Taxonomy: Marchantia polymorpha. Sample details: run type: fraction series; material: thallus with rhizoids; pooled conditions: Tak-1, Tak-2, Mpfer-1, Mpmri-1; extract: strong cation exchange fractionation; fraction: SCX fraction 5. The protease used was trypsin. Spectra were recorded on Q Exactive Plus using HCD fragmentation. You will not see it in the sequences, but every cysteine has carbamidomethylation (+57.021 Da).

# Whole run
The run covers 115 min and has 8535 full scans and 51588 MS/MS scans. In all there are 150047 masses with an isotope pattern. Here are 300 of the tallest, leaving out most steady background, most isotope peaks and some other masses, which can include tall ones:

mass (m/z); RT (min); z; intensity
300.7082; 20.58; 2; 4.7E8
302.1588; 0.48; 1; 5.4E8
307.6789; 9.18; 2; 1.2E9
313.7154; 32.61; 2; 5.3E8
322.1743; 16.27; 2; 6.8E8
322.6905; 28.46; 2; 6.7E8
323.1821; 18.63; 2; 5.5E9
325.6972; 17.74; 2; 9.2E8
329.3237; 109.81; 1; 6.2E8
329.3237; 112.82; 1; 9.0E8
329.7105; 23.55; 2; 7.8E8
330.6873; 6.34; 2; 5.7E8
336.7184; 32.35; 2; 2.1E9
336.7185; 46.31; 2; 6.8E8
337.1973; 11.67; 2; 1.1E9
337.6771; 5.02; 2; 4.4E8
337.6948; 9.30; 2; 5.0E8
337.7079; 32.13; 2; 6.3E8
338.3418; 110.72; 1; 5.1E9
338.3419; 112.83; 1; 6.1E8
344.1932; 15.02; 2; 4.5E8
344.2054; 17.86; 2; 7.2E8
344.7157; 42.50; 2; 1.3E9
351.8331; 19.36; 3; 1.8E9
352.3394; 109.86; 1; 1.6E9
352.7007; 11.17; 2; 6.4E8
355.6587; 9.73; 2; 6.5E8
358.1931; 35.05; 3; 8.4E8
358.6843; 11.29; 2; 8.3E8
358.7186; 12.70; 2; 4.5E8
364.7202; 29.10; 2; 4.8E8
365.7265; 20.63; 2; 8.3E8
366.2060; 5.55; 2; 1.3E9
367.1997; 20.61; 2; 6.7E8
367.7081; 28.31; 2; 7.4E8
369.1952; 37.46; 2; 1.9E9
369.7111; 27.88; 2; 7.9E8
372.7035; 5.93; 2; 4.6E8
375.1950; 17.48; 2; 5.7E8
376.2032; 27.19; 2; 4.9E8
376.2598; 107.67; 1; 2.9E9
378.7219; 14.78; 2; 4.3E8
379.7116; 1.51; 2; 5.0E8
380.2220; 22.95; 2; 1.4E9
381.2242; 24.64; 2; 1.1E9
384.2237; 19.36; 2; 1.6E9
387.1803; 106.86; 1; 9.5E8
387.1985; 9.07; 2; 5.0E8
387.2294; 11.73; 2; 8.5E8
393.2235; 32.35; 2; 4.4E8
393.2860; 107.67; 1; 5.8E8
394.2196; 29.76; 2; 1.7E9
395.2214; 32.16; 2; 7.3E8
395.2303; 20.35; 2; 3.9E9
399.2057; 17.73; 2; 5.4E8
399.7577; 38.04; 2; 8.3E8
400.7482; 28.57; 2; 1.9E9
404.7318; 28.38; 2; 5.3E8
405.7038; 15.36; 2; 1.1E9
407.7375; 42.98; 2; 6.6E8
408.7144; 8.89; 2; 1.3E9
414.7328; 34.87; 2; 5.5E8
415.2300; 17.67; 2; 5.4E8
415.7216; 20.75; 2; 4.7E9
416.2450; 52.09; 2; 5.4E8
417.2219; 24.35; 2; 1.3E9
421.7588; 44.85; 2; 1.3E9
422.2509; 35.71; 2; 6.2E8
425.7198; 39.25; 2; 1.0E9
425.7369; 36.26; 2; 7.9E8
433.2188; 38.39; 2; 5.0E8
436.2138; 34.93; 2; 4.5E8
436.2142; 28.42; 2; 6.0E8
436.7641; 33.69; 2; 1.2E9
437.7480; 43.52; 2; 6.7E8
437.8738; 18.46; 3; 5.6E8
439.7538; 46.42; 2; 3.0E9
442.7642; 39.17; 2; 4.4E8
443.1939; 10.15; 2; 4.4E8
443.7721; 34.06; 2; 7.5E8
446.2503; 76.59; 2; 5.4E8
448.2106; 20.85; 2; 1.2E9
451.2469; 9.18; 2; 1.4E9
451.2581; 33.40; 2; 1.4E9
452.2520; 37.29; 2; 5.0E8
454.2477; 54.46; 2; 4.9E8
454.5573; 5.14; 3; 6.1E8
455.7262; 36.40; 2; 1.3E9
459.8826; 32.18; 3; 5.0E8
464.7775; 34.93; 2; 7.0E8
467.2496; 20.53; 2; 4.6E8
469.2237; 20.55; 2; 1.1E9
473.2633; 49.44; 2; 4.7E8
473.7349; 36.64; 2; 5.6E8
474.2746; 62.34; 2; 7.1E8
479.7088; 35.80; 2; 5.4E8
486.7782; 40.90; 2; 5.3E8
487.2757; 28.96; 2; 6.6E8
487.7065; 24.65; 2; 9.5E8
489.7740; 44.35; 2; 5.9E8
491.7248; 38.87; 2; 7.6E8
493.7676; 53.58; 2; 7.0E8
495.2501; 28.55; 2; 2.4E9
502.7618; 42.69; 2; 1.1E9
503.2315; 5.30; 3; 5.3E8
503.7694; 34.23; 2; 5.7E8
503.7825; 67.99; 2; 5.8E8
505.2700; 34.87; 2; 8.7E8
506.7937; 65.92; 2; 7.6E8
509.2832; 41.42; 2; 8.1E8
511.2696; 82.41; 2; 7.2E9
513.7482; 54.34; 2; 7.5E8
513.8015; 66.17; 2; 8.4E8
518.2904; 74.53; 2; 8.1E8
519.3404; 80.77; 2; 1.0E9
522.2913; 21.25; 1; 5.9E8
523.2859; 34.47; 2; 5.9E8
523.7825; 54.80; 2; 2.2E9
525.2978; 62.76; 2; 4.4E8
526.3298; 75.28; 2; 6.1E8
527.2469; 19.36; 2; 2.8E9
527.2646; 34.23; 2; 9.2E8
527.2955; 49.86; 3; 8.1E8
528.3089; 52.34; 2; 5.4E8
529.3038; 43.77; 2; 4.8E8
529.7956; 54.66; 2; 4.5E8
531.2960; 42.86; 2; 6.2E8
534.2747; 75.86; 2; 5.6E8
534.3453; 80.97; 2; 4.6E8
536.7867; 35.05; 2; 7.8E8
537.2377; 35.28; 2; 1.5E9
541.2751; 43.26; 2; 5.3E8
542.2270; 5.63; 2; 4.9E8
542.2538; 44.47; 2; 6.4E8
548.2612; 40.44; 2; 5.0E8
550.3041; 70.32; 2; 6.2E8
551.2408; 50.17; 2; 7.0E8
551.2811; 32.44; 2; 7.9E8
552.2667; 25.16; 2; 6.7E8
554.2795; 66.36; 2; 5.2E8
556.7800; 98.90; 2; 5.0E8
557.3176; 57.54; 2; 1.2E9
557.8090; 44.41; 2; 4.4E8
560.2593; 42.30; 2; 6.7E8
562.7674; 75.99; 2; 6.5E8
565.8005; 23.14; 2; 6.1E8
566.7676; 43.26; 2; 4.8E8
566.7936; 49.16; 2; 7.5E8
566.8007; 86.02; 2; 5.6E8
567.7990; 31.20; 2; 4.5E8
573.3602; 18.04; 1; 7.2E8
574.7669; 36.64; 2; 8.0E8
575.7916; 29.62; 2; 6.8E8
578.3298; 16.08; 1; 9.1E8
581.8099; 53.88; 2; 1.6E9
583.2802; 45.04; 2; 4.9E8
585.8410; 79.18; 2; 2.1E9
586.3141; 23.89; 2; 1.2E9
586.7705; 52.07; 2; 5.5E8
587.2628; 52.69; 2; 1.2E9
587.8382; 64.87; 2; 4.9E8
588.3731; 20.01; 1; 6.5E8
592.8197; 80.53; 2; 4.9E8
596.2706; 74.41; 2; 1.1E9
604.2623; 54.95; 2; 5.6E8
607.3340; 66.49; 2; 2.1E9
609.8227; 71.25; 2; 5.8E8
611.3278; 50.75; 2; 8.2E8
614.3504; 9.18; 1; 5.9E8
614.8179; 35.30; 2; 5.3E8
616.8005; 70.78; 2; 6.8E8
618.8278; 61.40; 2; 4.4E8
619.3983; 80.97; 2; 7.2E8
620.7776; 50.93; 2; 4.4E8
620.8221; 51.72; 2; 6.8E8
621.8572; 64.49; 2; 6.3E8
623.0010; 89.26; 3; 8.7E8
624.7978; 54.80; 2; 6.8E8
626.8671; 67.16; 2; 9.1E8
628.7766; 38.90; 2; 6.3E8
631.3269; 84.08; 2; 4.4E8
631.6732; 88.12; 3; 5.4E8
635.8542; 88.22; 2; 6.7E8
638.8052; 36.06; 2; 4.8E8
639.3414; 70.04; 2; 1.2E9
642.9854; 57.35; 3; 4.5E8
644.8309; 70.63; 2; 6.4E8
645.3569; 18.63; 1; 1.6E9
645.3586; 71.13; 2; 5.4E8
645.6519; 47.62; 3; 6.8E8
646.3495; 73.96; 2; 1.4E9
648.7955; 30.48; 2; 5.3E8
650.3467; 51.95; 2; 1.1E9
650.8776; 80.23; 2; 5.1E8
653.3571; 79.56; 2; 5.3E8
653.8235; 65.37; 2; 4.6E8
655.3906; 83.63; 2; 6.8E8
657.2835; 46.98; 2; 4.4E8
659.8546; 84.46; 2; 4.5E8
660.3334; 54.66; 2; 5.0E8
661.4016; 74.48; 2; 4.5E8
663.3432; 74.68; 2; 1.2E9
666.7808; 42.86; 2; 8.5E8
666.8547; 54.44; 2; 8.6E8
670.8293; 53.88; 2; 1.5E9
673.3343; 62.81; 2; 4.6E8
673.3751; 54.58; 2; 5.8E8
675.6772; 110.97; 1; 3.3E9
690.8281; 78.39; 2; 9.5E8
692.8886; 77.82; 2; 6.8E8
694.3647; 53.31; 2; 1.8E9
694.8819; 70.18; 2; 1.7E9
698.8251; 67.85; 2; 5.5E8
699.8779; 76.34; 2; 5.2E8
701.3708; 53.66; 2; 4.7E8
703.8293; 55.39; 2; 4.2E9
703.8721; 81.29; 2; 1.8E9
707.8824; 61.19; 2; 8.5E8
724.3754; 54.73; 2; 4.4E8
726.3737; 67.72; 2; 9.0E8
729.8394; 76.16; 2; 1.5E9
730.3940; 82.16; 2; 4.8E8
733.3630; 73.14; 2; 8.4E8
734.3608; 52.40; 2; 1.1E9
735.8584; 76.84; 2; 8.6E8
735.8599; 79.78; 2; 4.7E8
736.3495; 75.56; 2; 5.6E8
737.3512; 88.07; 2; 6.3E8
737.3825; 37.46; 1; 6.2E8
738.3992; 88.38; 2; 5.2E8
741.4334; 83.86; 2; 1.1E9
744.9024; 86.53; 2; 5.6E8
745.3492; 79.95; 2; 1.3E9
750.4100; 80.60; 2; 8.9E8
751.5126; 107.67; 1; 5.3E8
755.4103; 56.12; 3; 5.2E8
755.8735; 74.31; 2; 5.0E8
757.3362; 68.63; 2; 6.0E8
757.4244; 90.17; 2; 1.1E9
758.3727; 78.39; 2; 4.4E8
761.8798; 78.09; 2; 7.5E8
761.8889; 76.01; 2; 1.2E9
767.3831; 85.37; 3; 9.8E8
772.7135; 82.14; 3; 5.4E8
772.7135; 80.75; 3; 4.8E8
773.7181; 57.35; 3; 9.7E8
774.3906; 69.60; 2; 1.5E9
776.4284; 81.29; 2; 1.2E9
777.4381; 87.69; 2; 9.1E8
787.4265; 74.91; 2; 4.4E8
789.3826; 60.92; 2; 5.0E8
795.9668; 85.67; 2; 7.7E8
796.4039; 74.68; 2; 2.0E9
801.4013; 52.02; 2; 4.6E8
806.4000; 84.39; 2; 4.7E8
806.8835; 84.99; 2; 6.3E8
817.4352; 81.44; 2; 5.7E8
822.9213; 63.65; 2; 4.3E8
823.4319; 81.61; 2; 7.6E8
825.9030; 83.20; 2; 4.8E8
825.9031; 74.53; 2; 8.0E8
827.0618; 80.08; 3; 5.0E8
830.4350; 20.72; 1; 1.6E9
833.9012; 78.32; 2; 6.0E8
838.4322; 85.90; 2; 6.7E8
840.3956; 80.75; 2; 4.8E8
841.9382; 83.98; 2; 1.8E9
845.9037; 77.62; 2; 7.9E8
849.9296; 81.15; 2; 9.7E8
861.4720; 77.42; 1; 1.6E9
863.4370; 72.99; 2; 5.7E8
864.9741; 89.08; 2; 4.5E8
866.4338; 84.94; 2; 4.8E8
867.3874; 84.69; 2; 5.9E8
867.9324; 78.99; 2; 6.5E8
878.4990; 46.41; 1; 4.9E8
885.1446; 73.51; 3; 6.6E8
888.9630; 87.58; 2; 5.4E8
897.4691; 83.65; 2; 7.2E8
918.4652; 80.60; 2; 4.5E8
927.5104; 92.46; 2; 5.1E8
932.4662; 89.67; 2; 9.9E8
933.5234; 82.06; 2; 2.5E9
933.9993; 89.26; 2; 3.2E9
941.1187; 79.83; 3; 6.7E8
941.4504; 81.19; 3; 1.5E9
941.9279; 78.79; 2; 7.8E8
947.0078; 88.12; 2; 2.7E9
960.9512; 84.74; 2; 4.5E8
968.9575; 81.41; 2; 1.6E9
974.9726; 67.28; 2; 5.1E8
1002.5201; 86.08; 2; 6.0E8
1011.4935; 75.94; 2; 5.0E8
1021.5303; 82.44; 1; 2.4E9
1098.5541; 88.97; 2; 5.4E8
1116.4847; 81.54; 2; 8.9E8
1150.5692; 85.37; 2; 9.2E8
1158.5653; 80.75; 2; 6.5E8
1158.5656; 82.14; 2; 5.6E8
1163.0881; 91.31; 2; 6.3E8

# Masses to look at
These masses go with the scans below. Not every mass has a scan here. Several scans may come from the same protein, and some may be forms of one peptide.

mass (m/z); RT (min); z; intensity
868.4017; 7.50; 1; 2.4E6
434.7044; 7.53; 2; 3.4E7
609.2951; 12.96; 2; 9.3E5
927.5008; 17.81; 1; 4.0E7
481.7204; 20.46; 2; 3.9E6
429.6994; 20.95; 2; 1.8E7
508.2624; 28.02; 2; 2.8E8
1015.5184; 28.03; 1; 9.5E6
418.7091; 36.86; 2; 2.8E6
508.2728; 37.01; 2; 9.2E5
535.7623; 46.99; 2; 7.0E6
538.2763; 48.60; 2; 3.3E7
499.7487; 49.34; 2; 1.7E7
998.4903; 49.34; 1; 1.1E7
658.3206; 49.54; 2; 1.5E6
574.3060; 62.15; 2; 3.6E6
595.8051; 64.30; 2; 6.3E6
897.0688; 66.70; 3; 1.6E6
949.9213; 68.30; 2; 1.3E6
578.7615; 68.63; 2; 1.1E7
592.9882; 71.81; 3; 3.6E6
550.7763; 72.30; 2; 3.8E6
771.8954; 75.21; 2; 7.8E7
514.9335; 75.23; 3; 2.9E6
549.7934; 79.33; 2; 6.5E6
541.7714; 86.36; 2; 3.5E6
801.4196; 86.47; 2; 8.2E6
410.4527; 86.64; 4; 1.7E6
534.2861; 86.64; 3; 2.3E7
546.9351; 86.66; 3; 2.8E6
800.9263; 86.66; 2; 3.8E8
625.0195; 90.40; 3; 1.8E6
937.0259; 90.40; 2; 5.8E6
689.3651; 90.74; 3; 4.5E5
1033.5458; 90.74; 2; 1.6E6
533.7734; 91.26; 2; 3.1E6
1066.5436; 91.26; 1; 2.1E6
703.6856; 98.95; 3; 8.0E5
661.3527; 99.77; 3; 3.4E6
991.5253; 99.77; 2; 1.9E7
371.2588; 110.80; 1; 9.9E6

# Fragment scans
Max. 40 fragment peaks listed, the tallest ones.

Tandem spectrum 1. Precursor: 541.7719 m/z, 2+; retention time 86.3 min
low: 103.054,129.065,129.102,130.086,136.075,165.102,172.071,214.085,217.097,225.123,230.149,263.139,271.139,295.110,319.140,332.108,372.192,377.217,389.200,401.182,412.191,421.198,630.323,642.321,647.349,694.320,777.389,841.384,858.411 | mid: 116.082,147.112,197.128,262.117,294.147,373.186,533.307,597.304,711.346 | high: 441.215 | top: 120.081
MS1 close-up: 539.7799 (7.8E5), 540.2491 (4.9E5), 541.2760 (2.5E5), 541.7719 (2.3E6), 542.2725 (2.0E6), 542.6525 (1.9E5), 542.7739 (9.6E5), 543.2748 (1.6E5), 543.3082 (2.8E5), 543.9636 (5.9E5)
Identified fragments: 120.08: immonium F, 129.10: y1-18, 130.09: y1-17, 147.11: y1, 172.07: int. NG, 197.13: a2, 225.12: b2, 230.15: y2-64, 262.12: int. FN, 271.14: int. NGV, 294.15: y2, 295.11: int. FM[+15.9949], 319.14: int. FNG, 372.19: b3, 377.22: y3-64, 421.20: y7-17^2, 441.22: y3, 533.31: y5-64, 597.30: y5, 642.32: b6, 647.35: y6-64, 694.32: y6-17, 711.35: y6, 841.38: y7-17, 858.41: y7
Match: [-17.0265]-QIFNGVFM[+15.9949]K [almost certain]
From: Ribosomal protein L30 ferredoxin-like fold domain-containing protein (AXG93_4492s1460, A0A176W789)

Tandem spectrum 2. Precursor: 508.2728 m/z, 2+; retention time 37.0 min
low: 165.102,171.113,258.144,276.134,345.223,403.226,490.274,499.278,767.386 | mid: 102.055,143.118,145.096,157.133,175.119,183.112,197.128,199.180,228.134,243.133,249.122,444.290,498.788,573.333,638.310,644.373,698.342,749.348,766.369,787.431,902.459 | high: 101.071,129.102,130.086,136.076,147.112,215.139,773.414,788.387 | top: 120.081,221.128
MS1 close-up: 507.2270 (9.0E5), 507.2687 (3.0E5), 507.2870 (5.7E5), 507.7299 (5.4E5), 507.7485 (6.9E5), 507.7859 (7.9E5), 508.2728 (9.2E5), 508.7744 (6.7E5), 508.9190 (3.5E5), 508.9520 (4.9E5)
Identified fragments: 102.06: immonium E, 175.12: y1, 215.14: a2, 243.13: b2, 345.22: y3, 444.29: y4, 573.33: y5, 644.37: y6, 773.41: y7, 902.46: y8
Match: LEEAEVVAR [almost certain]
From: NB-ARC domain-containing protein (Mp_3g09150, A0AAF6AYY4)

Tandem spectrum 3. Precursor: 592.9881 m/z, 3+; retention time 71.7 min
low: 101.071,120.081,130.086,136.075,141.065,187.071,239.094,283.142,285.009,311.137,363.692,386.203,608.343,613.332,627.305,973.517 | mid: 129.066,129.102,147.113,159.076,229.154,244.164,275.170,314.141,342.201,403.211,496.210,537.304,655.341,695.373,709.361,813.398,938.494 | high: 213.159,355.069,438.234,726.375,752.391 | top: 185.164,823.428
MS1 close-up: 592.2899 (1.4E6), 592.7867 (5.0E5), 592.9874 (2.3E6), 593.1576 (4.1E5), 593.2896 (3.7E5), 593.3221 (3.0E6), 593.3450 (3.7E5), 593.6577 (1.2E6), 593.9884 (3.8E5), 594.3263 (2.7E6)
Identified fragments: -
Match: unassigned

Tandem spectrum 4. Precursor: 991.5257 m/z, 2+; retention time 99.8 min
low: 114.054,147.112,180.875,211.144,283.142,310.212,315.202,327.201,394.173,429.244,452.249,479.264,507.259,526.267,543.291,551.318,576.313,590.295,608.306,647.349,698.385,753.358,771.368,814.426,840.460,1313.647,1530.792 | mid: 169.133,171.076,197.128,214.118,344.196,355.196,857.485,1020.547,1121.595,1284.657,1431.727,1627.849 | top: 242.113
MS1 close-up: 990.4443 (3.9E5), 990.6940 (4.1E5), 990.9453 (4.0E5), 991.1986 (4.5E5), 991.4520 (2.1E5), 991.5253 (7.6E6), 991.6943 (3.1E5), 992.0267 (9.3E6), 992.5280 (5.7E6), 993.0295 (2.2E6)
Identified fragments: 114.05: b1, 147.11: y1, 169.13: int. PV-28, 171.08: b2, 197.13: int. PV, 211.14: int. LP, 214.12: a3, 242.11: b3, 310.21: int. LPV, 315.20: y3, 327.20: a4, 344.20: int. PVF, 355.20: b4, 429.24: y4, 452.25: b5, 507.26: int. PVFY, 543.29: int. PLAFN, 551.32: b6, 576.31: y5, 608.31: int. PVFYT, 647.35: y6, 698.39: b7, 771.37: int. PVFYTY, 814.43: y14^2, 840.46: y8-17, 857.49: y8, 1020.55: y9, 1121.60: y10, 1284.66: y11, 1431.73: y12, 1530.79: y13, 1627.85: y14
Match: [+42.0106]-AGALPVFYTYPLAFNPAK [almost certain]
From: TCHQD class glutathione S-transferase (AXG93_4101s1090, A0A176VCP1)

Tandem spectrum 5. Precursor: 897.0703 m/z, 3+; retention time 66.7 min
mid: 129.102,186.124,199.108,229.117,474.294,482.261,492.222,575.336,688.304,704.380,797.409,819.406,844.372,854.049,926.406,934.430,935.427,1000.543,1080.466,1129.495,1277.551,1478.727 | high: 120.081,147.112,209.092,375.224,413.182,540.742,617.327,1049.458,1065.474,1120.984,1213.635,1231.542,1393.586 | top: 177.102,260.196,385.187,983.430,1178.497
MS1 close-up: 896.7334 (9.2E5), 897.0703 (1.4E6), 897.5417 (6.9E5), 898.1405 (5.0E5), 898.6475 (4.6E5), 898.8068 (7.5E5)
Identified fragments: 120.08: immonium F, 129.10: y1-18, 147.11: y1, 199.11: a2, 209.09: b2-18, 229.12: int. EV, 260.20: y2, 375.22: y3, 413.18: b4-18, 474.29: y4, 492.22: b9-18^2, 540.74: b10-18^2, 575.34: y5, 704.38: y6, 819.41: y7, 844.37: y15^2, 926.41: b8-18, 934.43: y8, 935.43: y8 13C, 983.43: b9-18, 1049.46: y9, 1065.47: y19^2, 1080.47: b10-18, 1120.98: y20-17^2, 1129.50: y20^2, 1178.50: y10, 1231.54: y22^2, 1277.55: y11
Match: EPGFQNDRGPPSEVEDDDETVDLK with an M+1 precursor [almost certain]
From: Coiled-coil domain-containing protein 47 (AXG93_4421s1320, A0A176WFX9)

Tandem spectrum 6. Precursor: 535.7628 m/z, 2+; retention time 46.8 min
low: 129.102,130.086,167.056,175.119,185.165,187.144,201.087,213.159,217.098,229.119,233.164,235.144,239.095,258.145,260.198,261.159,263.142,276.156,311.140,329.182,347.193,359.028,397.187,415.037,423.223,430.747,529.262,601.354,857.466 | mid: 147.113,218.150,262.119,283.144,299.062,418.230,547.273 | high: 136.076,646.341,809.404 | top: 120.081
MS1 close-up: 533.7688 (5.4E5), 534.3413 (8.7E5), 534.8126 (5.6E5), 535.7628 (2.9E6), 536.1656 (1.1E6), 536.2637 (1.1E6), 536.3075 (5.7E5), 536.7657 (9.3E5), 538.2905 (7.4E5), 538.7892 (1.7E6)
Identified fragments: 120.08: immonium F, 129.10: y1-18, 130.09: y1-17, 136.08: immonium Y, 147.11: y1, 201.09: int. EA, 218.15: y2, 229.12: int. VE, 235.14: int. YV-28, 262.12: b3, 263.14: int. YV, 283.14: int. FY-28, 311.14: int. FY, 329.18: y3-18, 347.19: y3, 418.23: y4, 529.26: y5-18, 547.27: y5, 646.34: y6, 809.40: y7
Match: GGFYVEAEAK [almost certain]
From: Ribosomal protein L30 ferredoxin-like fold domain-containing protein (AXG93_4492s1460, A0A176W789)

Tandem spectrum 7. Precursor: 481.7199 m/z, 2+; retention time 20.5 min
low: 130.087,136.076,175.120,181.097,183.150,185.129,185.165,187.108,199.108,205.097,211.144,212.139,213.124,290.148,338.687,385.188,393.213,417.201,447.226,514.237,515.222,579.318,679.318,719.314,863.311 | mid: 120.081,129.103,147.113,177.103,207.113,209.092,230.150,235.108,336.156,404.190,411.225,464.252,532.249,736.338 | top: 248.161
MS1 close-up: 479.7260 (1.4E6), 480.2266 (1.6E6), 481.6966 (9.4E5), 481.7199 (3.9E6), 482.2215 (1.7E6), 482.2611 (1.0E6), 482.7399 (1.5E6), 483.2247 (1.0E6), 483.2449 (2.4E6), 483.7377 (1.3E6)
Identified fragments: 120.08: immonium F, 175.12: y1, 199.11: a2, 209.09: b2-18, 290.15: y2, 404.19: y3, 417.20: y7^2, 514.24: y4-18, 515.22: y4-17, 532.25: y4, 679.32: y5, 719.31: y6-17, 736.34: y6
Match: EPGFQNDR [almost certain]
From: Coiled-coil domain-containing protein 47 (AXG93_4421s1320, A0A176WFX9)

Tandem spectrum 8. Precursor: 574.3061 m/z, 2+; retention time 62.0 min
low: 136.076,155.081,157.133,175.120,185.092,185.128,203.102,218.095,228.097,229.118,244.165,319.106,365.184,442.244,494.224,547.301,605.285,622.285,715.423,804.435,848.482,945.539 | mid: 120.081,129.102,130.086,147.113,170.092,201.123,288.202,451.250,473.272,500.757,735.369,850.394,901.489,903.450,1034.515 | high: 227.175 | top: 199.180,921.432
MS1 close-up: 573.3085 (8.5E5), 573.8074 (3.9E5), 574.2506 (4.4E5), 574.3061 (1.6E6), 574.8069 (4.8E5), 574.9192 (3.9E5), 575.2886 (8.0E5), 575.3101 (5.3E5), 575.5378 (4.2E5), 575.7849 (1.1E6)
Identified fragments: 129.10: y1-18, 130.09: y1-17, 147.11: y1, 157.13: int. LA-28, 185.13: int. LA, 199.18: a2, 201.12: int. DL-28, 227.18: b2, 229.12: int. DL, 365.18: y3, 494.22: y4, 622.29: y5, 735.37: y6, 850.39: y7, 921.43: y8, 1034.52: y9
Match: ILADLQESMK [almost certain]
From: a variant or close relative of NB-ARC domain-containing protein (Mp_3g09150, A0AAF6AYY4)

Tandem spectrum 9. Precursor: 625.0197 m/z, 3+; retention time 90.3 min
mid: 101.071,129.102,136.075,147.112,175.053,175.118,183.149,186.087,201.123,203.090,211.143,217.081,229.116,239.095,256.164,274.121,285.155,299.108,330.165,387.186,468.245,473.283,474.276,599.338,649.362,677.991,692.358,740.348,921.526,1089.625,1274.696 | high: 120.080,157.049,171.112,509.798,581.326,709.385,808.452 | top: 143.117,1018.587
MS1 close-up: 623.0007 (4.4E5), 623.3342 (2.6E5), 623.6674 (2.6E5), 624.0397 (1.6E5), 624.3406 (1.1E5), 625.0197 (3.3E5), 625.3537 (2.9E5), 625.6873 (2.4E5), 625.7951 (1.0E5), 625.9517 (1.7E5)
Identified fragments: 101.07: immonium Q, 129.10: y1-18, 136.08: immonium Y, 143.12: a2, 147.11: y1, 171.11: b2, 183.15: int. PL-28, 186.09: int. GQ, 201.12: int. DL-28, 211.14: int. PL, 217.08: int. TD, 229.12: int. DL, 285.16: int. VGQ, 330.17: int. ITD, 387.19: b4, 468.25: y4, 509.80: y9^2, 581.33: y5, 599.34: b6, 692.36: y6-17, 709.39: y6, 808.45: y7, 1018.59: y9, 1089.63: y10, 1274.70: y12
Match: GITDLVGQAPLVQLGYTK [almost certain]
From: NB-ARC domain-containing protein (Mp_3g09150, A0AAF6AYY4)

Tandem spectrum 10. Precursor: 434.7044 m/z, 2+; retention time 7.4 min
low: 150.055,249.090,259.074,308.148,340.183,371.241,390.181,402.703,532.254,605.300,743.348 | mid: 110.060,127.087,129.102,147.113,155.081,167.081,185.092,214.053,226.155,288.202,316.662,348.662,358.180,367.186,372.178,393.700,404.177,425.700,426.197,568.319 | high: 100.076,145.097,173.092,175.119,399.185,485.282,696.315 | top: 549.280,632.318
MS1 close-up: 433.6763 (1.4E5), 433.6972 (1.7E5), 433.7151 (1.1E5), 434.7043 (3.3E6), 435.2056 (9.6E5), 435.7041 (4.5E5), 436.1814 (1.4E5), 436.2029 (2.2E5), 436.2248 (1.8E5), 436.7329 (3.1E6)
Identified fragments: 145.10: a2, 155.08: b2-18, 173.09: b2, 175.12: y1, 249.09: int. TM[+15.9949], 288.20: y2, 316.66: y5-64^2, 348.66: y5^2, 367.19: y6-64^2, 371.24: y3-64, 390.18: y6-18^2, 399.19: y6^2, 402.70: parent-64^2, 425.70: parent-18^2, 485.28: y4-64, 532.25: y4-17, 549.28: y4, 632.32: y5-64, 696.32: y5
Match: ATM[+15.9949]NM[+15.9949]LR [almost certain]
From: Ribosomal protein L30 ferredoxin-like fold domain-containing protein (AXG93_4492s1460, A0A176W789)

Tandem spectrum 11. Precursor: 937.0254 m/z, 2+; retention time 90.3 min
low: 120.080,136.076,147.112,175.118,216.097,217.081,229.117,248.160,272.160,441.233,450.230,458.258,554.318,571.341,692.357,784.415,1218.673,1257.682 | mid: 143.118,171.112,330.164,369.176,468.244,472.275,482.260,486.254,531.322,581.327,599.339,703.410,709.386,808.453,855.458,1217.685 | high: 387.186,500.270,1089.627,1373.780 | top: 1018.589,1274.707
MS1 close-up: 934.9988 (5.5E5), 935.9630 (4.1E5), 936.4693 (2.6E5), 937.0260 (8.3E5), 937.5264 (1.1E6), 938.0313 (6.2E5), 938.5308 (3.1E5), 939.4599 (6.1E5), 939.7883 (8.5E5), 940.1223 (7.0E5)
Same neutral mass as scan 9, at another charge and at about the same time. Recurring here: scan 9's y1, y4, y5, y6, y7, y9, y10 and y12.
Identified fragments: 136.08: immonium Y, 143.12: a2, 147.11: y1, 171.11: b2, 217.08: int. TD, 229.12: int. DL, 248.16: y2, 272.16: b3, 330.16: int. ITD, 369.18: b4-18, 387.19: b4, 450.23: y4-18, 468.24: y4, 472.28: a5, 482.26: b5-18, 500.27: b5, 571.34: a6, 581.33: y5, 599.34: b6, 692.36: y6-17, 709.39: y6, 784.42: b8, 808.45: y7, 855.46: b9, 1018.59: y9, 1089.63: y10, 1217.69: y11, 1257.68: y12-17, 1274.71: y12, 1373.78: y13
Match: GITDLVGQAPLVQLGYTK [almost certain]
From: NB-ARC domain-containing protein (Mp_3g09150, A0AAF6AYY4)

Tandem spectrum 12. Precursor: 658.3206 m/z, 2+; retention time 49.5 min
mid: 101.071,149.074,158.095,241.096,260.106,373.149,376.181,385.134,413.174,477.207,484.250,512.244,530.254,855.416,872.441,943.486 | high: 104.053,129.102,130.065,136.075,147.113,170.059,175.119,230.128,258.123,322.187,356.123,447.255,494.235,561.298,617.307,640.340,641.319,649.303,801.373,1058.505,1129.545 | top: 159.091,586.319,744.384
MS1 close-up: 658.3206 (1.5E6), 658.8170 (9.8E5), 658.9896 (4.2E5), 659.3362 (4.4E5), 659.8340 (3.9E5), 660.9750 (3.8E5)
Identified fragments: 101.07: immonium Q, 129.10: y1-18, 147.11: y1, 159.09: immonium W, 230.13: a2, 258.12: b2, 373.15: b3, 376.18: y4, 586.32: y6, 649.30: parent-18^2, 744.38: y8, 855.42: y9-17, 872.44: y9, 943.49: y10, 1058.51: y11, 1129.55: y12
Match: WADAQGTPLGGDK [almost certain]
From: TCHQD class glutathione S-transferase (AXG93_4101s1090, A0A176VCP1)

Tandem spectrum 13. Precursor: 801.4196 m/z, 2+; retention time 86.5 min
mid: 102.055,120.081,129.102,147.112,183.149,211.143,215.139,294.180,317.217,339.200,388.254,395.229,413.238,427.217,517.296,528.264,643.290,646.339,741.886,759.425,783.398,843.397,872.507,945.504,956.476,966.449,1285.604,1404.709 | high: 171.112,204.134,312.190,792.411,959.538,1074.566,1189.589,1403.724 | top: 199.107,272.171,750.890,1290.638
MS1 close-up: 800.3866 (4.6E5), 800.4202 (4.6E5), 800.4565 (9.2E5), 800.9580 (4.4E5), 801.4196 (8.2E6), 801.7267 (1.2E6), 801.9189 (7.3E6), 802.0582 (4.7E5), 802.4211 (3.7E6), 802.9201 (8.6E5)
Identified fragments: 102.06: immonium E, 129.10: y1-18, 147.11: y1, 171.11: a2, 183.15: int. PL-28, 199.11: b2, 204.13: y2, 211.14: int. PL, 215.14: int. LT, 294.18: b3-18, 312.19: b3, 317.22: y3, 388.25: y4, 395.23: b4-18, 413.24: b4, 427.22: int. PLTD, 517.30: y5, 528.26: b5, 643.29: b6, 646.34: y6, 741.89: y14-18^2, 750.89: y14^2, 759.43: y7, 792.41: parent-18^2, 872.51: y8, 959.54: y9, 1074.57: y10, 1189.59: y11, 1285.60: b12, 1290.64: y12, 1403.72: y13
Match: TPLTDN[+0.9840]SIIEEALGK [almost certain]
From: Ribosomal protein L30 ferredoxin-like fold domain-containing protein (AXG93_4492s1460, A0A176W789)

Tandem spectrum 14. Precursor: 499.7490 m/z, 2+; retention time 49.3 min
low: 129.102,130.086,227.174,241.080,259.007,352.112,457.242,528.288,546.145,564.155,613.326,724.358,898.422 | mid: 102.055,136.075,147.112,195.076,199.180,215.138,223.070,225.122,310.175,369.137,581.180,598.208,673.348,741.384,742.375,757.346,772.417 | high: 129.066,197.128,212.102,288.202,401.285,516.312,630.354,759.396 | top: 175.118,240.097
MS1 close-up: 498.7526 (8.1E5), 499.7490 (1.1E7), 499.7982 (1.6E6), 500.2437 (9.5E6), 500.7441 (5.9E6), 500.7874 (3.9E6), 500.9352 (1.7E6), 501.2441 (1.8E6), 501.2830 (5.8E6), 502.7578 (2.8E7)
Identified fragments: 102.06: immonium E, 175.12: y1, 199.18: int. LI-28, 212.10: a2, 223.07: b2-17, 227.17: int. LI, 240.10: b2, 288.20: y2, 352.11: b3-17, 369.14: b3, 401.29: y3, 516.31: y4, 581.18: b5-17, 598.21: b5, 613.33: y5-17, 630.35: y5, 741.38: y6-18, 742.38: y6-17, 759.40: y6
Match: [-17.0265]-QQENDLIR [almost certain]
From: Ribosomal protein L30 ferredoxin-like fold domain-containing protein (AXG93_4492s1460, A0A176W789)

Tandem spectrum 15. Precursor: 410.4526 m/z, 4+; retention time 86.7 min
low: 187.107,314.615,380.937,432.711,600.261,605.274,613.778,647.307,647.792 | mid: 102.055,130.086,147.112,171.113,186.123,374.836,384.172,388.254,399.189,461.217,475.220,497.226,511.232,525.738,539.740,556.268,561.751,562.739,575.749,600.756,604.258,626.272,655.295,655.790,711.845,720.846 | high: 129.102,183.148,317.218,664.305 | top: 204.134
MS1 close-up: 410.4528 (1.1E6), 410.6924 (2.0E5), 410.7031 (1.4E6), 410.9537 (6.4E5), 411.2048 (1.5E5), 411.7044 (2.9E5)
Against scan 13, the neutral mass is about 36.96 Da heavier. Recurring here: that scan's y1, y2, y3 and y4.
Identified fragments: 102.06: immonium E, 129.10: y1-18, 130.09: y1-17, 147.11: y1, 171.11: a2, 186.12: y2-18, 187.11: y2-17, 204.13: y2, 317.22: y3, 388.25: y4, 399.19: y7^2, 556.27: y10^2, 613.78: y11^2, 655.30: y12-18^2, 655.79: y12-17^2, 664.31: y12^2, 711.85: y13-18^2, 720.85: y13^2
Match: TPLTDNSIIEEALGK + a calcium ion in place of two protons (+37.947 Da) (site open) [highly likely]
From: Ribosomal protein L30 ferredoxin-like fold domain-containing protein (AXG93_4492s1460, A0A176W789)

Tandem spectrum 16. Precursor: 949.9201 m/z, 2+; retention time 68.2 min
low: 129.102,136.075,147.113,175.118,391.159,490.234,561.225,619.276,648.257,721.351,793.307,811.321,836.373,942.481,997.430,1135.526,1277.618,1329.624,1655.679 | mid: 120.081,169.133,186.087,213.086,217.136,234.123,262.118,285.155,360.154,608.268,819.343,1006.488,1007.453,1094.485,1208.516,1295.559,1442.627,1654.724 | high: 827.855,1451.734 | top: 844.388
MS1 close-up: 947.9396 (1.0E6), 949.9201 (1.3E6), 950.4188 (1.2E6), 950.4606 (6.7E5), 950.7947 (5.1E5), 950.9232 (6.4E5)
Identified fragments: 120.08: immonium F, 136.08: immonium Y, 175.12: y1, 213.09: int. PD, 217.14: a2, 360.15: int. PDF, 490.23: y4, 561.23: int. PDFSN, 619.28: y5, 648.26: int. PDFSNS, 819.34: y14-17^2, 827.86: y14^2, 844.39: y7, 1007.45: y8, 1094.49: y9, 1208.52: y10, 1295.56: y11, 1442.63: y12
Match: LMPDFSNSYPQENNSR [almost certain]
From: ribonuclease Z (Mp_7g11230, A0AAF6BYC6)

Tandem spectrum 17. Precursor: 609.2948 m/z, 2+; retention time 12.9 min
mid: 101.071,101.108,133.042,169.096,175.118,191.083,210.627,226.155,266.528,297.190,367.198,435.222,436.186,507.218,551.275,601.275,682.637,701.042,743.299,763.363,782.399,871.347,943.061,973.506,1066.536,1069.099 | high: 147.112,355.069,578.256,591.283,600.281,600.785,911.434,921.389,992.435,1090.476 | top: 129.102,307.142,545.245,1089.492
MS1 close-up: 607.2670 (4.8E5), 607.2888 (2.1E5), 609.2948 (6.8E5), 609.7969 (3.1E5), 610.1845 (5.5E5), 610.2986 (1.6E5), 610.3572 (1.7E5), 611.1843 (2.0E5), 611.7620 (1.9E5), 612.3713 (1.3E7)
Identified fragments: 101.11: a1, 129.10: y1-18, 133.04: immonium C(cam), 147.11: y1, 169.10: int. PA, 226.16: b2, 297.19: b3, 307.14: y2, 436.19: y3, 507.22: y4, 545.25: y10^2, 578.26: y5, 600.28: parent-18^2, 600.79: parent-17^2, 782.40: b8, 911.43: b9, 921.39: y8, 992.44: y9, 1089.49: y10
Match: KPAEDVAAECK [almost certain]
From: NB-ARC domain-containing protein (Mp_3g09150, A0AAF6AYY4)

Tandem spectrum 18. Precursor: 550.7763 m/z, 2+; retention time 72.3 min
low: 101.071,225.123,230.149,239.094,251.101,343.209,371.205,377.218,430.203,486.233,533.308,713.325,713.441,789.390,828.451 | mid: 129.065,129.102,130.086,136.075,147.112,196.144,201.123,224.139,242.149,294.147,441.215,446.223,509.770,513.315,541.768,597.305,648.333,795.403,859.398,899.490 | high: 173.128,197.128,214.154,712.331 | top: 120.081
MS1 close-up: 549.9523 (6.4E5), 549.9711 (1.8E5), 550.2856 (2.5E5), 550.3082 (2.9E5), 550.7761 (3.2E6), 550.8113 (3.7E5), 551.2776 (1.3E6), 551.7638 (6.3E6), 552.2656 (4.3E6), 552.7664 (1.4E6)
Relative to scan 1, the neutral mass is about 18.01 Da heavier. Shared peaks include scan 1's y1, y2, y3 and y5.
Identified fragments: 101.07: a1, 120.08: immonium F, 129.10: y1-18, 130.09: y1-17, 147.11: y1, 214.15: a2, 224.14: b2-18, 225.12: b2-17, 230.15: y2-64, 242.15: b2, 294.15: y2, 371.21: b3-18, 377.22: y3-64, 430.20: y7^2, 441.22: y3, 486.23: b4-18, 533.31: y5-64, 541.77: parent-18^2, 597.31: y5, 648.33: y6-64, 712.33: y6, 789.39: b7-18, 795.40: y7-64, 859.40: y7
Match: QIFN[+0.9840]GVFM[+15.9949]K [almost certain]
From: Ribosomal protein L30 ferredoxin-like fold domain-containing protein (AXG93_4492s1460, A0A176W789)

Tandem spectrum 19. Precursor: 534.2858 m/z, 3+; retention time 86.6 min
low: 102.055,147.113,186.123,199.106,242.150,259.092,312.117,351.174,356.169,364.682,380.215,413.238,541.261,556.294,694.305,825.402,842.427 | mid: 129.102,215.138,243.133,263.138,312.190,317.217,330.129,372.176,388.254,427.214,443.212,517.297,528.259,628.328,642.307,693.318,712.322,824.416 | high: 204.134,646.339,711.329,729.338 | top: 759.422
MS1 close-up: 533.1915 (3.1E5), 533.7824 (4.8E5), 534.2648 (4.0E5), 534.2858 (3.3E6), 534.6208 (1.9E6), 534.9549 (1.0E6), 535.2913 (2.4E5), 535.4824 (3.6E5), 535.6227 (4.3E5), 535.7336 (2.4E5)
Against scan 13, the neutral mass is about 0.99 Da lighter. Recurring here: scan 13's b4, y1, y2, y3, y4, y5, y6 and y7. Shifted by that mass: that scan's b6 to 642.31.
Identified fragments: 102.06: immonium E, 129.10: y1-18, 147.11: y1, 186.12: y2-18, 199.11: b2, 204.13: y2, 215.14: int. LT, 242.15: int. ALG, 243.13: int. IE, 259.09: int. EE, 312.12: int. EEA-18, 312.19: b3, 317.22: y3, 330.13: int. EEA, 372.18: int. IEE, 380.22: y7^2, 388.25: y4, 413.24: b4, 427.21: int. PLTD, 443.21: int. IEEA, 517.30: y5, 541.26: int. PLTDN, 628.33: y6-18, 642.31: b6, 646.34: y6, 711.33: b7-18, 729.34: b7, 759.42: y7, 824.42: b8-18, 825.40: b8-17, 842.43: b8
Match: TPLTDNSIIEEALGK [highly likely]
From: Ribosomal protein L30 ferredoxin-like fold domain-containing protein (AXG93_4492s1460, A0A176W789)

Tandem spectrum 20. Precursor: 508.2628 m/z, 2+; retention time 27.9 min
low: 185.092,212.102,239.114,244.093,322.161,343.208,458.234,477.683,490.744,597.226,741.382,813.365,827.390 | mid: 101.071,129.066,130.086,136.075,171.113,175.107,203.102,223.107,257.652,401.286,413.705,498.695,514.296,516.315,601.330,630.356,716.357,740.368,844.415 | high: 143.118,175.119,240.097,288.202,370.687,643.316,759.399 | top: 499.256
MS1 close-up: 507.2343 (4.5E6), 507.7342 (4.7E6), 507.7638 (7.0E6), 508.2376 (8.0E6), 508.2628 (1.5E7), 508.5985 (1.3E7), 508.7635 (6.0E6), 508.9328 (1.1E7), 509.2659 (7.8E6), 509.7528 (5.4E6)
Against scan 14, this peptide measures about 17.03 Da heavier. The peaks in common include scan 14's y1, y2, y3, y4, y5 and y6.
Identified fragments: 101.07: a1, 175.12: y1, 239.11: b2-18, 240.10: b2-17, 244.09: int. EN, 288.20: y2, 401.29: y3, 499.26: parent-18^2, 516.32: y4, 597.23: b5-18, 630.36: y5, 741.38: y6-18, 759.40: y6
Match: QQENDLIR [almost certain]
From: Ribosomal protein L30 ferredoxin-like fold domain-containing protein (AXG93_4492s1460, A0A176W789)

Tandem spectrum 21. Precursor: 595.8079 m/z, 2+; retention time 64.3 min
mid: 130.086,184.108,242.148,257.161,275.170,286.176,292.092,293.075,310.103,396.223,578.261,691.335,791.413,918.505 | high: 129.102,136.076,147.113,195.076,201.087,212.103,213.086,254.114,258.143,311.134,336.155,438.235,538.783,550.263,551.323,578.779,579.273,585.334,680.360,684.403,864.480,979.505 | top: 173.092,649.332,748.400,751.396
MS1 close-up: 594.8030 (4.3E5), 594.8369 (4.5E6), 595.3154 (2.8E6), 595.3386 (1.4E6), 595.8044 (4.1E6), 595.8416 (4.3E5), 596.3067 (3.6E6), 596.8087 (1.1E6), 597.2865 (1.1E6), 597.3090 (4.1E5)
Identified fragments: 129.10: y1-18, 130.09: y1-17, 136.08: immonium Y, 147.11: y1, 173.09: int. AE-28, 184.11: a2, 195.08: b2-17, 201.09: int. AE, 212.10: b2, 213.09: int. PD, 257.16: y2-18, 258.14: y2-17, 275.17: y2, 310.10: b3-17, 438.24: y3, 538.78: y9^2, 551.32: y4, 680.36: y5, 751.40: y6, 864.48: y7, 979.51: y8
Match: NPDLAELYQK [almost certain]
From: TCHQD class glutathione S-transferase (AXG93_4101s1090, A0A176VCP1)

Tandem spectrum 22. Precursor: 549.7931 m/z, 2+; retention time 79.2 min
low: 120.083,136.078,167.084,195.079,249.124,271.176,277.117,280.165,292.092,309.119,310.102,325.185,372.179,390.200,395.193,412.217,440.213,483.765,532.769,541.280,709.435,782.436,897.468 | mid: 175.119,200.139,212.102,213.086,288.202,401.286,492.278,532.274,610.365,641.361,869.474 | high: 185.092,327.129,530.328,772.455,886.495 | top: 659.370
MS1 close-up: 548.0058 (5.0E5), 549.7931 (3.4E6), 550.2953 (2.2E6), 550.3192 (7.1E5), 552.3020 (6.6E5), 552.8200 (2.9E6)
Identified fragments: 175.12: y1, 185.09: a2, 195.08: b2-18, 212.10: int. PN, 213.09: b2, 271.18: y2-17, 288.20: y2, 309.12: b3-18, 310.10: b3-17, 325.19: int. PNI, 327.13: b3, 401.29: y3, 412.22: a4, 440.21: b4, 483.77: y8-17^2, 492.28: y8^2, 530.33: y4, 541.28: parent-17^2, 641.36: y5-18, 659.37: y5, 772.46: y6, 869.47: y7-17, 886.50: y7
Match: DPNIEEILR [almost certain]
From: NB-ARC domain-containing protein (Mp_3g09150, A0AAF6AYY4)

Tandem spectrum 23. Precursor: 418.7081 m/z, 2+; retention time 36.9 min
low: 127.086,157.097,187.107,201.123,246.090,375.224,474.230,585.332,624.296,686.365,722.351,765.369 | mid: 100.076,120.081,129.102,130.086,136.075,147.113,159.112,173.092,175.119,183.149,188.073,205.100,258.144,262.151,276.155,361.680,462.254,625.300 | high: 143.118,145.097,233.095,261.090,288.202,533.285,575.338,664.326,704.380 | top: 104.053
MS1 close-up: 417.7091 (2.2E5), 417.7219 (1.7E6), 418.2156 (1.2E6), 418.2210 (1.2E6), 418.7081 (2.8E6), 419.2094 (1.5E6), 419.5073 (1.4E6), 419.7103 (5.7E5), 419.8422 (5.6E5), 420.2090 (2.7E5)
Relative to scan 10, this peptide measures about 31.99 Da lighter. The peaks in common include that scan's b2, y1 and y2. Moved by the same mass: scan 10's y5 to 664.33.
Identified fragments: 104.05: immonium M, 145.10: a2, 173.09: b2, 175.12: y1, 288.20: y2, 533.29: y4, 664.33: y5, 765.37: y6
Match: ATMNMLR [almost certain]
From: Ribosomal protein L30 ferredoxin-like fold domain-containing protein (AXG93_4492s1460, A0A176W789)

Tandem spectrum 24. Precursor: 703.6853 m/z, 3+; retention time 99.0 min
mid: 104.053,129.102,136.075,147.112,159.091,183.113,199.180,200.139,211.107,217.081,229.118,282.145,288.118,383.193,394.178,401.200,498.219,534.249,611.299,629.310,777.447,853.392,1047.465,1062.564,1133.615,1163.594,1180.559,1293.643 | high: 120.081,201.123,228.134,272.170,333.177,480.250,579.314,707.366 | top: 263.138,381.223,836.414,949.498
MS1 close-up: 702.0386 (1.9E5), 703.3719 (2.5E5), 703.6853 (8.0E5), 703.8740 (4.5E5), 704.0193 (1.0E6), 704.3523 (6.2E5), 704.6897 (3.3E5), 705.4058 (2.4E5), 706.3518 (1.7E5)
Identified fragments: 104.05: immonium M, 120.08: immonium F, 129.10: y1-18, 147.11: y1, 200.14: int. QV-28, 201.12: a2, 211.11: b2-18, 217.08: int. TD, 228.13: int. QV, 229.12: b2, 282.15: b3-18, 288.12: int. ATD, 333.18: y3, 383.19: b4-18, 401.20: b4, 480.25: y4, 498.22: b5-18, 579.31: y5, 611.30: b6-18, 629.31: b6, 707.37: y6, 836.41: y7, 949.50: y8, 1047.47: b10, 1062.56: y9, 1133.62: y10
Match: EVATDLMTDALLEQVFGEK [almost certain]
From: Coiled-coil domain-containing protein 47 (AXG93_4421s1320, A0A176WFX9)

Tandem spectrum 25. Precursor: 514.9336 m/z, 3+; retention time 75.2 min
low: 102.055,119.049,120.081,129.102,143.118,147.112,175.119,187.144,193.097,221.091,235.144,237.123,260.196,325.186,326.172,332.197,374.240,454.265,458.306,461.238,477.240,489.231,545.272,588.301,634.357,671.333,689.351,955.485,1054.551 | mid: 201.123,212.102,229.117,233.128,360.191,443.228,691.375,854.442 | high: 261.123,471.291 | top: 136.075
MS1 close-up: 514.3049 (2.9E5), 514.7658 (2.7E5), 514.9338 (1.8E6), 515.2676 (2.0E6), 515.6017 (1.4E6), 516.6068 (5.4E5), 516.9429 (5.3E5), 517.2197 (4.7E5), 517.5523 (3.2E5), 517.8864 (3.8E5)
Identified fragments: 102.06: immonium E, 129.10: y1-18, 136.08: immonium Y, 147.11: y1, 193.10: int. YG-28, 201.12: a2, 212.10: int. PN, 221.09: int. YG, 229.12: b2, 233.13: int. PY-28, 260.20: y2, 261.12: int. PY, 325.19: int. PNL, 326.17: b3, 360.19: int. PYV, 374.24: y3, 454.27: y4-17, 461.24: a4, 471.29: y4, 489.23: b4, 588.30: b5, 634.36: y5, 671.33: b6-18, 689.35: b6, 691.38: y6, 854.44: y7, 955.49: y8, 1054.55: y9
Match: VEPYVTYGYPNLK [almost certain]
From: Ribosomal protein L30 ferredoxin-like fold domain-containing protein (AXG93_4492s1460, A0A176W789)

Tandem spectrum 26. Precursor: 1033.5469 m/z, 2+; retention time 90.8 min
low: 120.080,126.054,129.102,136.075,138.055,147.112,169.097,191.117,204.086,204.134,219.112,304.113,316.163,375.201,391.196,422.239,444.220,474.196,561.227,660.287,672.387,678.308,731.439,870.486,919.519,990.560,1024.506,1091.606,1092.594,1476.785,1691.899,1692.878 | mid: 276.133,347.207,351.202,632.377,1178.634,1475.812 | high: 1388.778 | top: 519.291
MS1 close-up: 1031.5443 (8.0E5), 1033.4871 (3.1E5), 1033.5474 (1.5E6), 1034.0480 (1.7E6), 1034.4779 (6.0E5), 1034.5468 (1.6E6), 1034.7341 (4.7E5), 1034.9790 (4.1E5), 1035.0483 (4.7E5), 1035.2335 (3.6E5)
Identified fragments: 120.08: immonium F, 129.10: y1-18, 147.11: y1, 169.10: int. PA, 191.12: a2, 204.13: y2, 219.11: b2, 276.13: b3, 304.11: int. SES, 316.16: int. PAF, 347.21: a4, 351.20: y3, 375.20: b4, 391.20: int. FGVS, 422.24: y4, 444.22: b5-18, 519.29: y5, 632.38: y6, 678.31: b7, 731.44: y7, 919.52: y9, 990.56: y10, 1091.61: y11, 1178.63: y12, 1388.78: y14, 1475.81: y15
Match: AFGVSESPLSTASTVIPAFGK [almost certain]
From: TCHQD class glutathione S-transferase (AXG93_4101s1090, A0A176VCP1)

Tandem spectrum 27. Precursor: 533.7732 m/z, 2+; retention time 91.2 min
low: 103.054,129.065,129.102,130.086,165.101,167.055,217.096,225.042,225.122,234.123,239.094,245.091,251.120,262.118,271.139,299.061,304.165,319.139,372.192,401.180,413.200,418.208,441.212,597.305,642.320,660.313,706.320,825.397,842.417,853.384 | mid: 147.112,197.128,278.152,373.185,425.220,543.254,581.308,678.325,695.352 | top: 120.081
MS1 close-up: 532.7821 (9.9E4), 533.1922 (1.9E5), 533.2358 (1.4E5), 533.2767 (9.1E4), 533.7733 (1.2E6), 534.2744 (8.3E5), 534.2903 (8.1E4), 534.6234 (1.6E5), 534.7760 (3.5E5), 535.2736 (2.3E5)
Compared with scan 1, this peptide measures about 16.00 Da lighter. The peaks in common include scan 1's b2, b3, b6 and y1. Shifted by that mass: scan 1's y2 to 278.15, y3 to 425.22, y5 to 581.31, y6 to 695.35, y7 to 842.42.
Identified fragments: 120.08: immonium F, 129.10: y1-18, 130.09: y1-17, 147.11: y1, 197.13: a2, 225.12: b2, 234.12: int. FN-28, 262.12: int. FN, 271.14: int. NGV, 278.15: y2, 304.17: int. GVF, 319.14: int. FNG, 372.19: b3, 413.20: y7-17^2, 418.21: int. FNGV, 425.22: y3, 543.25: b5, 581.31: y5, 642.32: b6, 678.33: y6-17, 695.35: y6, 825.40: y7-17, 842.42: y7
Match: [-17.0265]-QIFNGVFMK [almost certain]
From: Ribosomal protein L30 ferredoxin-like fold domain-containing protein (AXG93_4492s1460, A0A176W789)

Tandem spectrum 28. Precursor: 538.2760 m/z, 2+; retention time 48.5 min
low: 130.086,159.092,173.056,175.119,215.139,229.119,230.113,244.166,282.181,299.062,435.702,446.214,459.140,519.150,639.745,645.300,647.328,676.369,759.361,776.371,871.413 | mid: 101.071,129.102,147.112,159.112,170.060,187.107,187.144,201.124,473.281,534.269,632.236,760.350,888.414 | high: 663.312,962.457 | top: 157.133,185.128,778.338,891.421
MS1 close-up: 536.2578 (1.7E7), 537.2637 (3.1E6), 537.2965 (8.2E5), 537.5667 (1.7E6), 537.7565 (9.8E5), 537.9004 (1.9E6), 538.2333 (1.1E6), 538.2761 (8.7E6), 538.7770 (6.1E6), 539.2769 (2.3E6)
Identified fragments: 129.10: y1-18, 130.09: y1-17, 147.11: y1, 157.13: a2, 185.13: b2, 201.12: int. LD-28, 229.12: int. LD, 446.21: y7^2, 519.15: int. DECN, 534.27: y4, 645.30: y5-18, 663.31: y5, 778.34: y6, 891.42: y7, 962.46: y8
Match: IALDECNIK [almost certain]
From: TCHQD class glutathione S-transferase (AXG93_4101s1090, A0A176VCP1)

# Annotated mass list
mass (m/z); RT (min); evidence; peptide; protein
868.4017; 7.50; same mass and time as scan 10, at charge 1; ATM[+15.9949]NM[+15.9949]LR; Ribosomal protein L30 ferredoxin-like fold domain-containing protein (A0A176W789)
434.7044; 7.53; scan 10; ATM[+15.9949]NM[+15.9949]LR; Ribosomal protein L30 ferredoxin-like fold domain-containing protein (A0A176W789)
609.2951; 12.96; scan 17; KPAEDVAAECK; NB-ARC domain-containing protein (A0AAF6AYY4)
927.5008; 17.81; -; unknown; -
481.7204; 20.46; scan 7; EPGFQNDR; Coiled-coil domain-containing protein 47 (A0A176WFX9)
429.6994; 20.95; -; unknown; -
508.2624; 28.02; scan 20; QQENDLIR; Ribosomal protein L30 ferredoxin-like fold domain-containing protein (A0A176W789)
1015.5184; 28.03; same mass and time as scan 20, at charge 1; QQENDLIR; Ribosomal protein L30 ferredoxin-like fold domain-containing protein (A0A176W789)
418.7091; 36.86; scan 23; ATMNMLR; Ribosomal protein L30 ferredoxin-like fold domain-containing protein (A0A176W789)
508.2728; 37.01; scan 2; LEEAEVVAR; NB-ARC domain-containing protein (A0AAF6AYY4)
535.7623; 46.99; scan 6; GGFYVEAEAK; Ribosomal protein L30 ferredoxin-like fold domain-containing protein (A0A176W789)
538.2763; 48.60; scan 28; IALDECNIK; TCHQD class glutathione S-transferase (A0A176VCP1)
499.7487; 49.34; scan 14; [-17.0265]-QQENDLIR; Ribosomal protein L30 ferredoxin-like fold domain-containing protein (A0A176W789)
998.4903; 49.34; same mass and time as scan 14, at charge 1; [-17.0265]-QQENDLIR; Ribosomal protein L30 ferredoxin-like fold domain-containing protein (A0A176W789)
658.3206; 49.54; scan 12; WADAQGTPLGGDK; TCHQD class glutathione S-transferase (A0A176VCP1)
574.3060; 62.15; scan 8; ILADLQESMK; a variant or close relative of NB-ARC domain-containing protein (A0AAF6AYY4)
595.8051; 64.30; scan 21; NPDLAELYQK; TCHQD class glutathione S-transferase (A0A176VCP1)
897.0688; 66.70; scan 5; EPGFQNDRGPPSEVEDDDETVDLK with an M+1 precursor; Coiled-coil domain-containing protein 47 (A0A176WFX9)
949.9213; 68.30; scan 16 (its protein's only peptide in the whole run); LMPDFSNSYPQENNSR; ribonuclease Z (A0AAF6BYC6) (rests on one peptide)
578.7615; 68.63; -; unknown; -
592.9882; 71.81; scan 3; unknown; -
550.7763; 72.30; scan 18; QIFN[+0.9840]GVFM[+15.9949]K; Ribosomal protein L30 ferredoxin-like fold domain-containing protein (A0A176W789)
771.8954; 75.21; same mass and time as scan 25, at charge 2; VEPYVTYGYPNLK; Ribosomal protein L30 ferredoxin-like fold domain-containing protein (A0A176W789)
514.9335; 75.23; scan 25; VEPYVTYGYPNLK; Ribosomal protein L30 ferredoxin-like fold domain-containing protein (A0A176W789)
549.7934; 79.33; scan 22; DPNIEEILR; NB-ARC domain-containing protein (A0AAF6AYY4)
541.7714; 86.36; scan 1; [-17.0265]-QIFNGVFM[+15.9949]K; Ribosomal protein L30 ferredoxin-like fold domain-containing protein (A0A176W789)
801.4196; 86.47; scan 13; TPLTDN[+0.9840]SIIEEALGK; Ribosomal protein L30 ferredoxin-like fold domain-containing protein (A0A176W789)
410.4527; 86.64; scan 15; TPLTDNSIIEEALGK plus a calcium ion in place of two protons (+37.947 Da), site not determined; Ribosomal protein L30 ferredoxin-like fold domain-containing protein (A0A176W789)
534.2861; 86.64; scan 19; TPLTDNSIIEEALGK; Ribosomal protein L30 ferredoxin-like fold domain-containing protein (A0A176W789)
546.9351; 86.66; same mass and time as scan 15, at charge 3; TPLTDNSIIEEALGK with a calcium ion in place of two protons (+37.947 Da) (unlocalised); Ribosomal protein L30 ferredoxin-like fold domain-containing protein (A0A176W789)
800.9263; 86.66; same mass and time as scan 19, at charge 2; TPLTDNSIIEEALGK; Ribosomal protein L30 ferredoxin-like fold domain-containing protein (A0A176W789)
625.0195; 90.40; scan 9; GITDLVGQAPLVQLGYTK; NB-ARC domain-containing protein (A0AAF6AYY4)
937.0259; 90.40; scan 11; GITDLVGQAPLVQLGYTK; NB-ARC domain-containing protein (A0AAF6AYY4)
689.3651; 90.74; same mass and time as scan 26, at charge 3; AFGVSESPLSTASTVIPAFGK; TCHQD class glutathione S-transferase (A0A176VCP1)
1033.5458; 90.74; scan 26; AFGVSESPLSTASTVIPAFGK; TCHQD class glutathione S-transferase (A0A176VCP1)
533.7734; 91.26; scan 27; [-17.0265]-QIFNGVFMK; Ribosomal protein L30 ferredoxin-like fold domain-containing protein (A0A176W789)
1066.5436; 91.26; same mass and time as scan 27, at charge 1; [-17.0265]-QIFNGVFMK; Ribosomal protein L30 ferredoxin-like fold domain-containing protein (A0A176W789)
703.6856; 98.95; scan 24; EVATDLMTDALLEQVFGEK; Coiled-coil domain-containing protein 47 (A0A176WFX9)
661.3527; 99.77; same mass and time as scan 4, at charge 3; [+42.0106]-AGALPVFYTYPLAFNPAK; TCHQD class glutathione S-transferase (A0A176VCP1)
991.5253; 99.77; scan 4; [+42.0106]-AGALPVFYTYPLAFNPAK; TCHQD class glutathione S-transferase (A0A176VCP1)
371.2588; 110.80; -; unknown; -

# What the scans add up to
- Scans 1, 6, 10, 13, 14, 15, 18, 19, 20, 23, 25 and 27: 6 peptides of Ribosomal protein L30 ferredoxin-like fold domain-containing protein (AXG93_4492s1460, A0A176W789). These scans cover residues 60-67, 76-85, 113-121, 125-131, 133-145 and 164-178 of its 245 residues.
- Scans 2, 8, 9, 11, 17 and 22: 5 peptides of NB-ARC domain-containing protein (Mp_3g09150, A0AAF6AYY4) or of its close relatives.
- Scans 4, 12, 21, 26 and 28: 5 peptides of TCHQD class glutathione S-transferase (AXG93_4101s1090, A0A176VCP1). These scans cover residues 114-131, 134-142, 188-200, 250-259 and 352-372 of its 382 residues.
- Scans 5, 7 and 24: 3 peptides of Coiled-coil domain-containing protein 47 (AXG93_4421s1320, A0A176WFX9). These scans cover residues 80-103 and 351-369 of its 510 residues.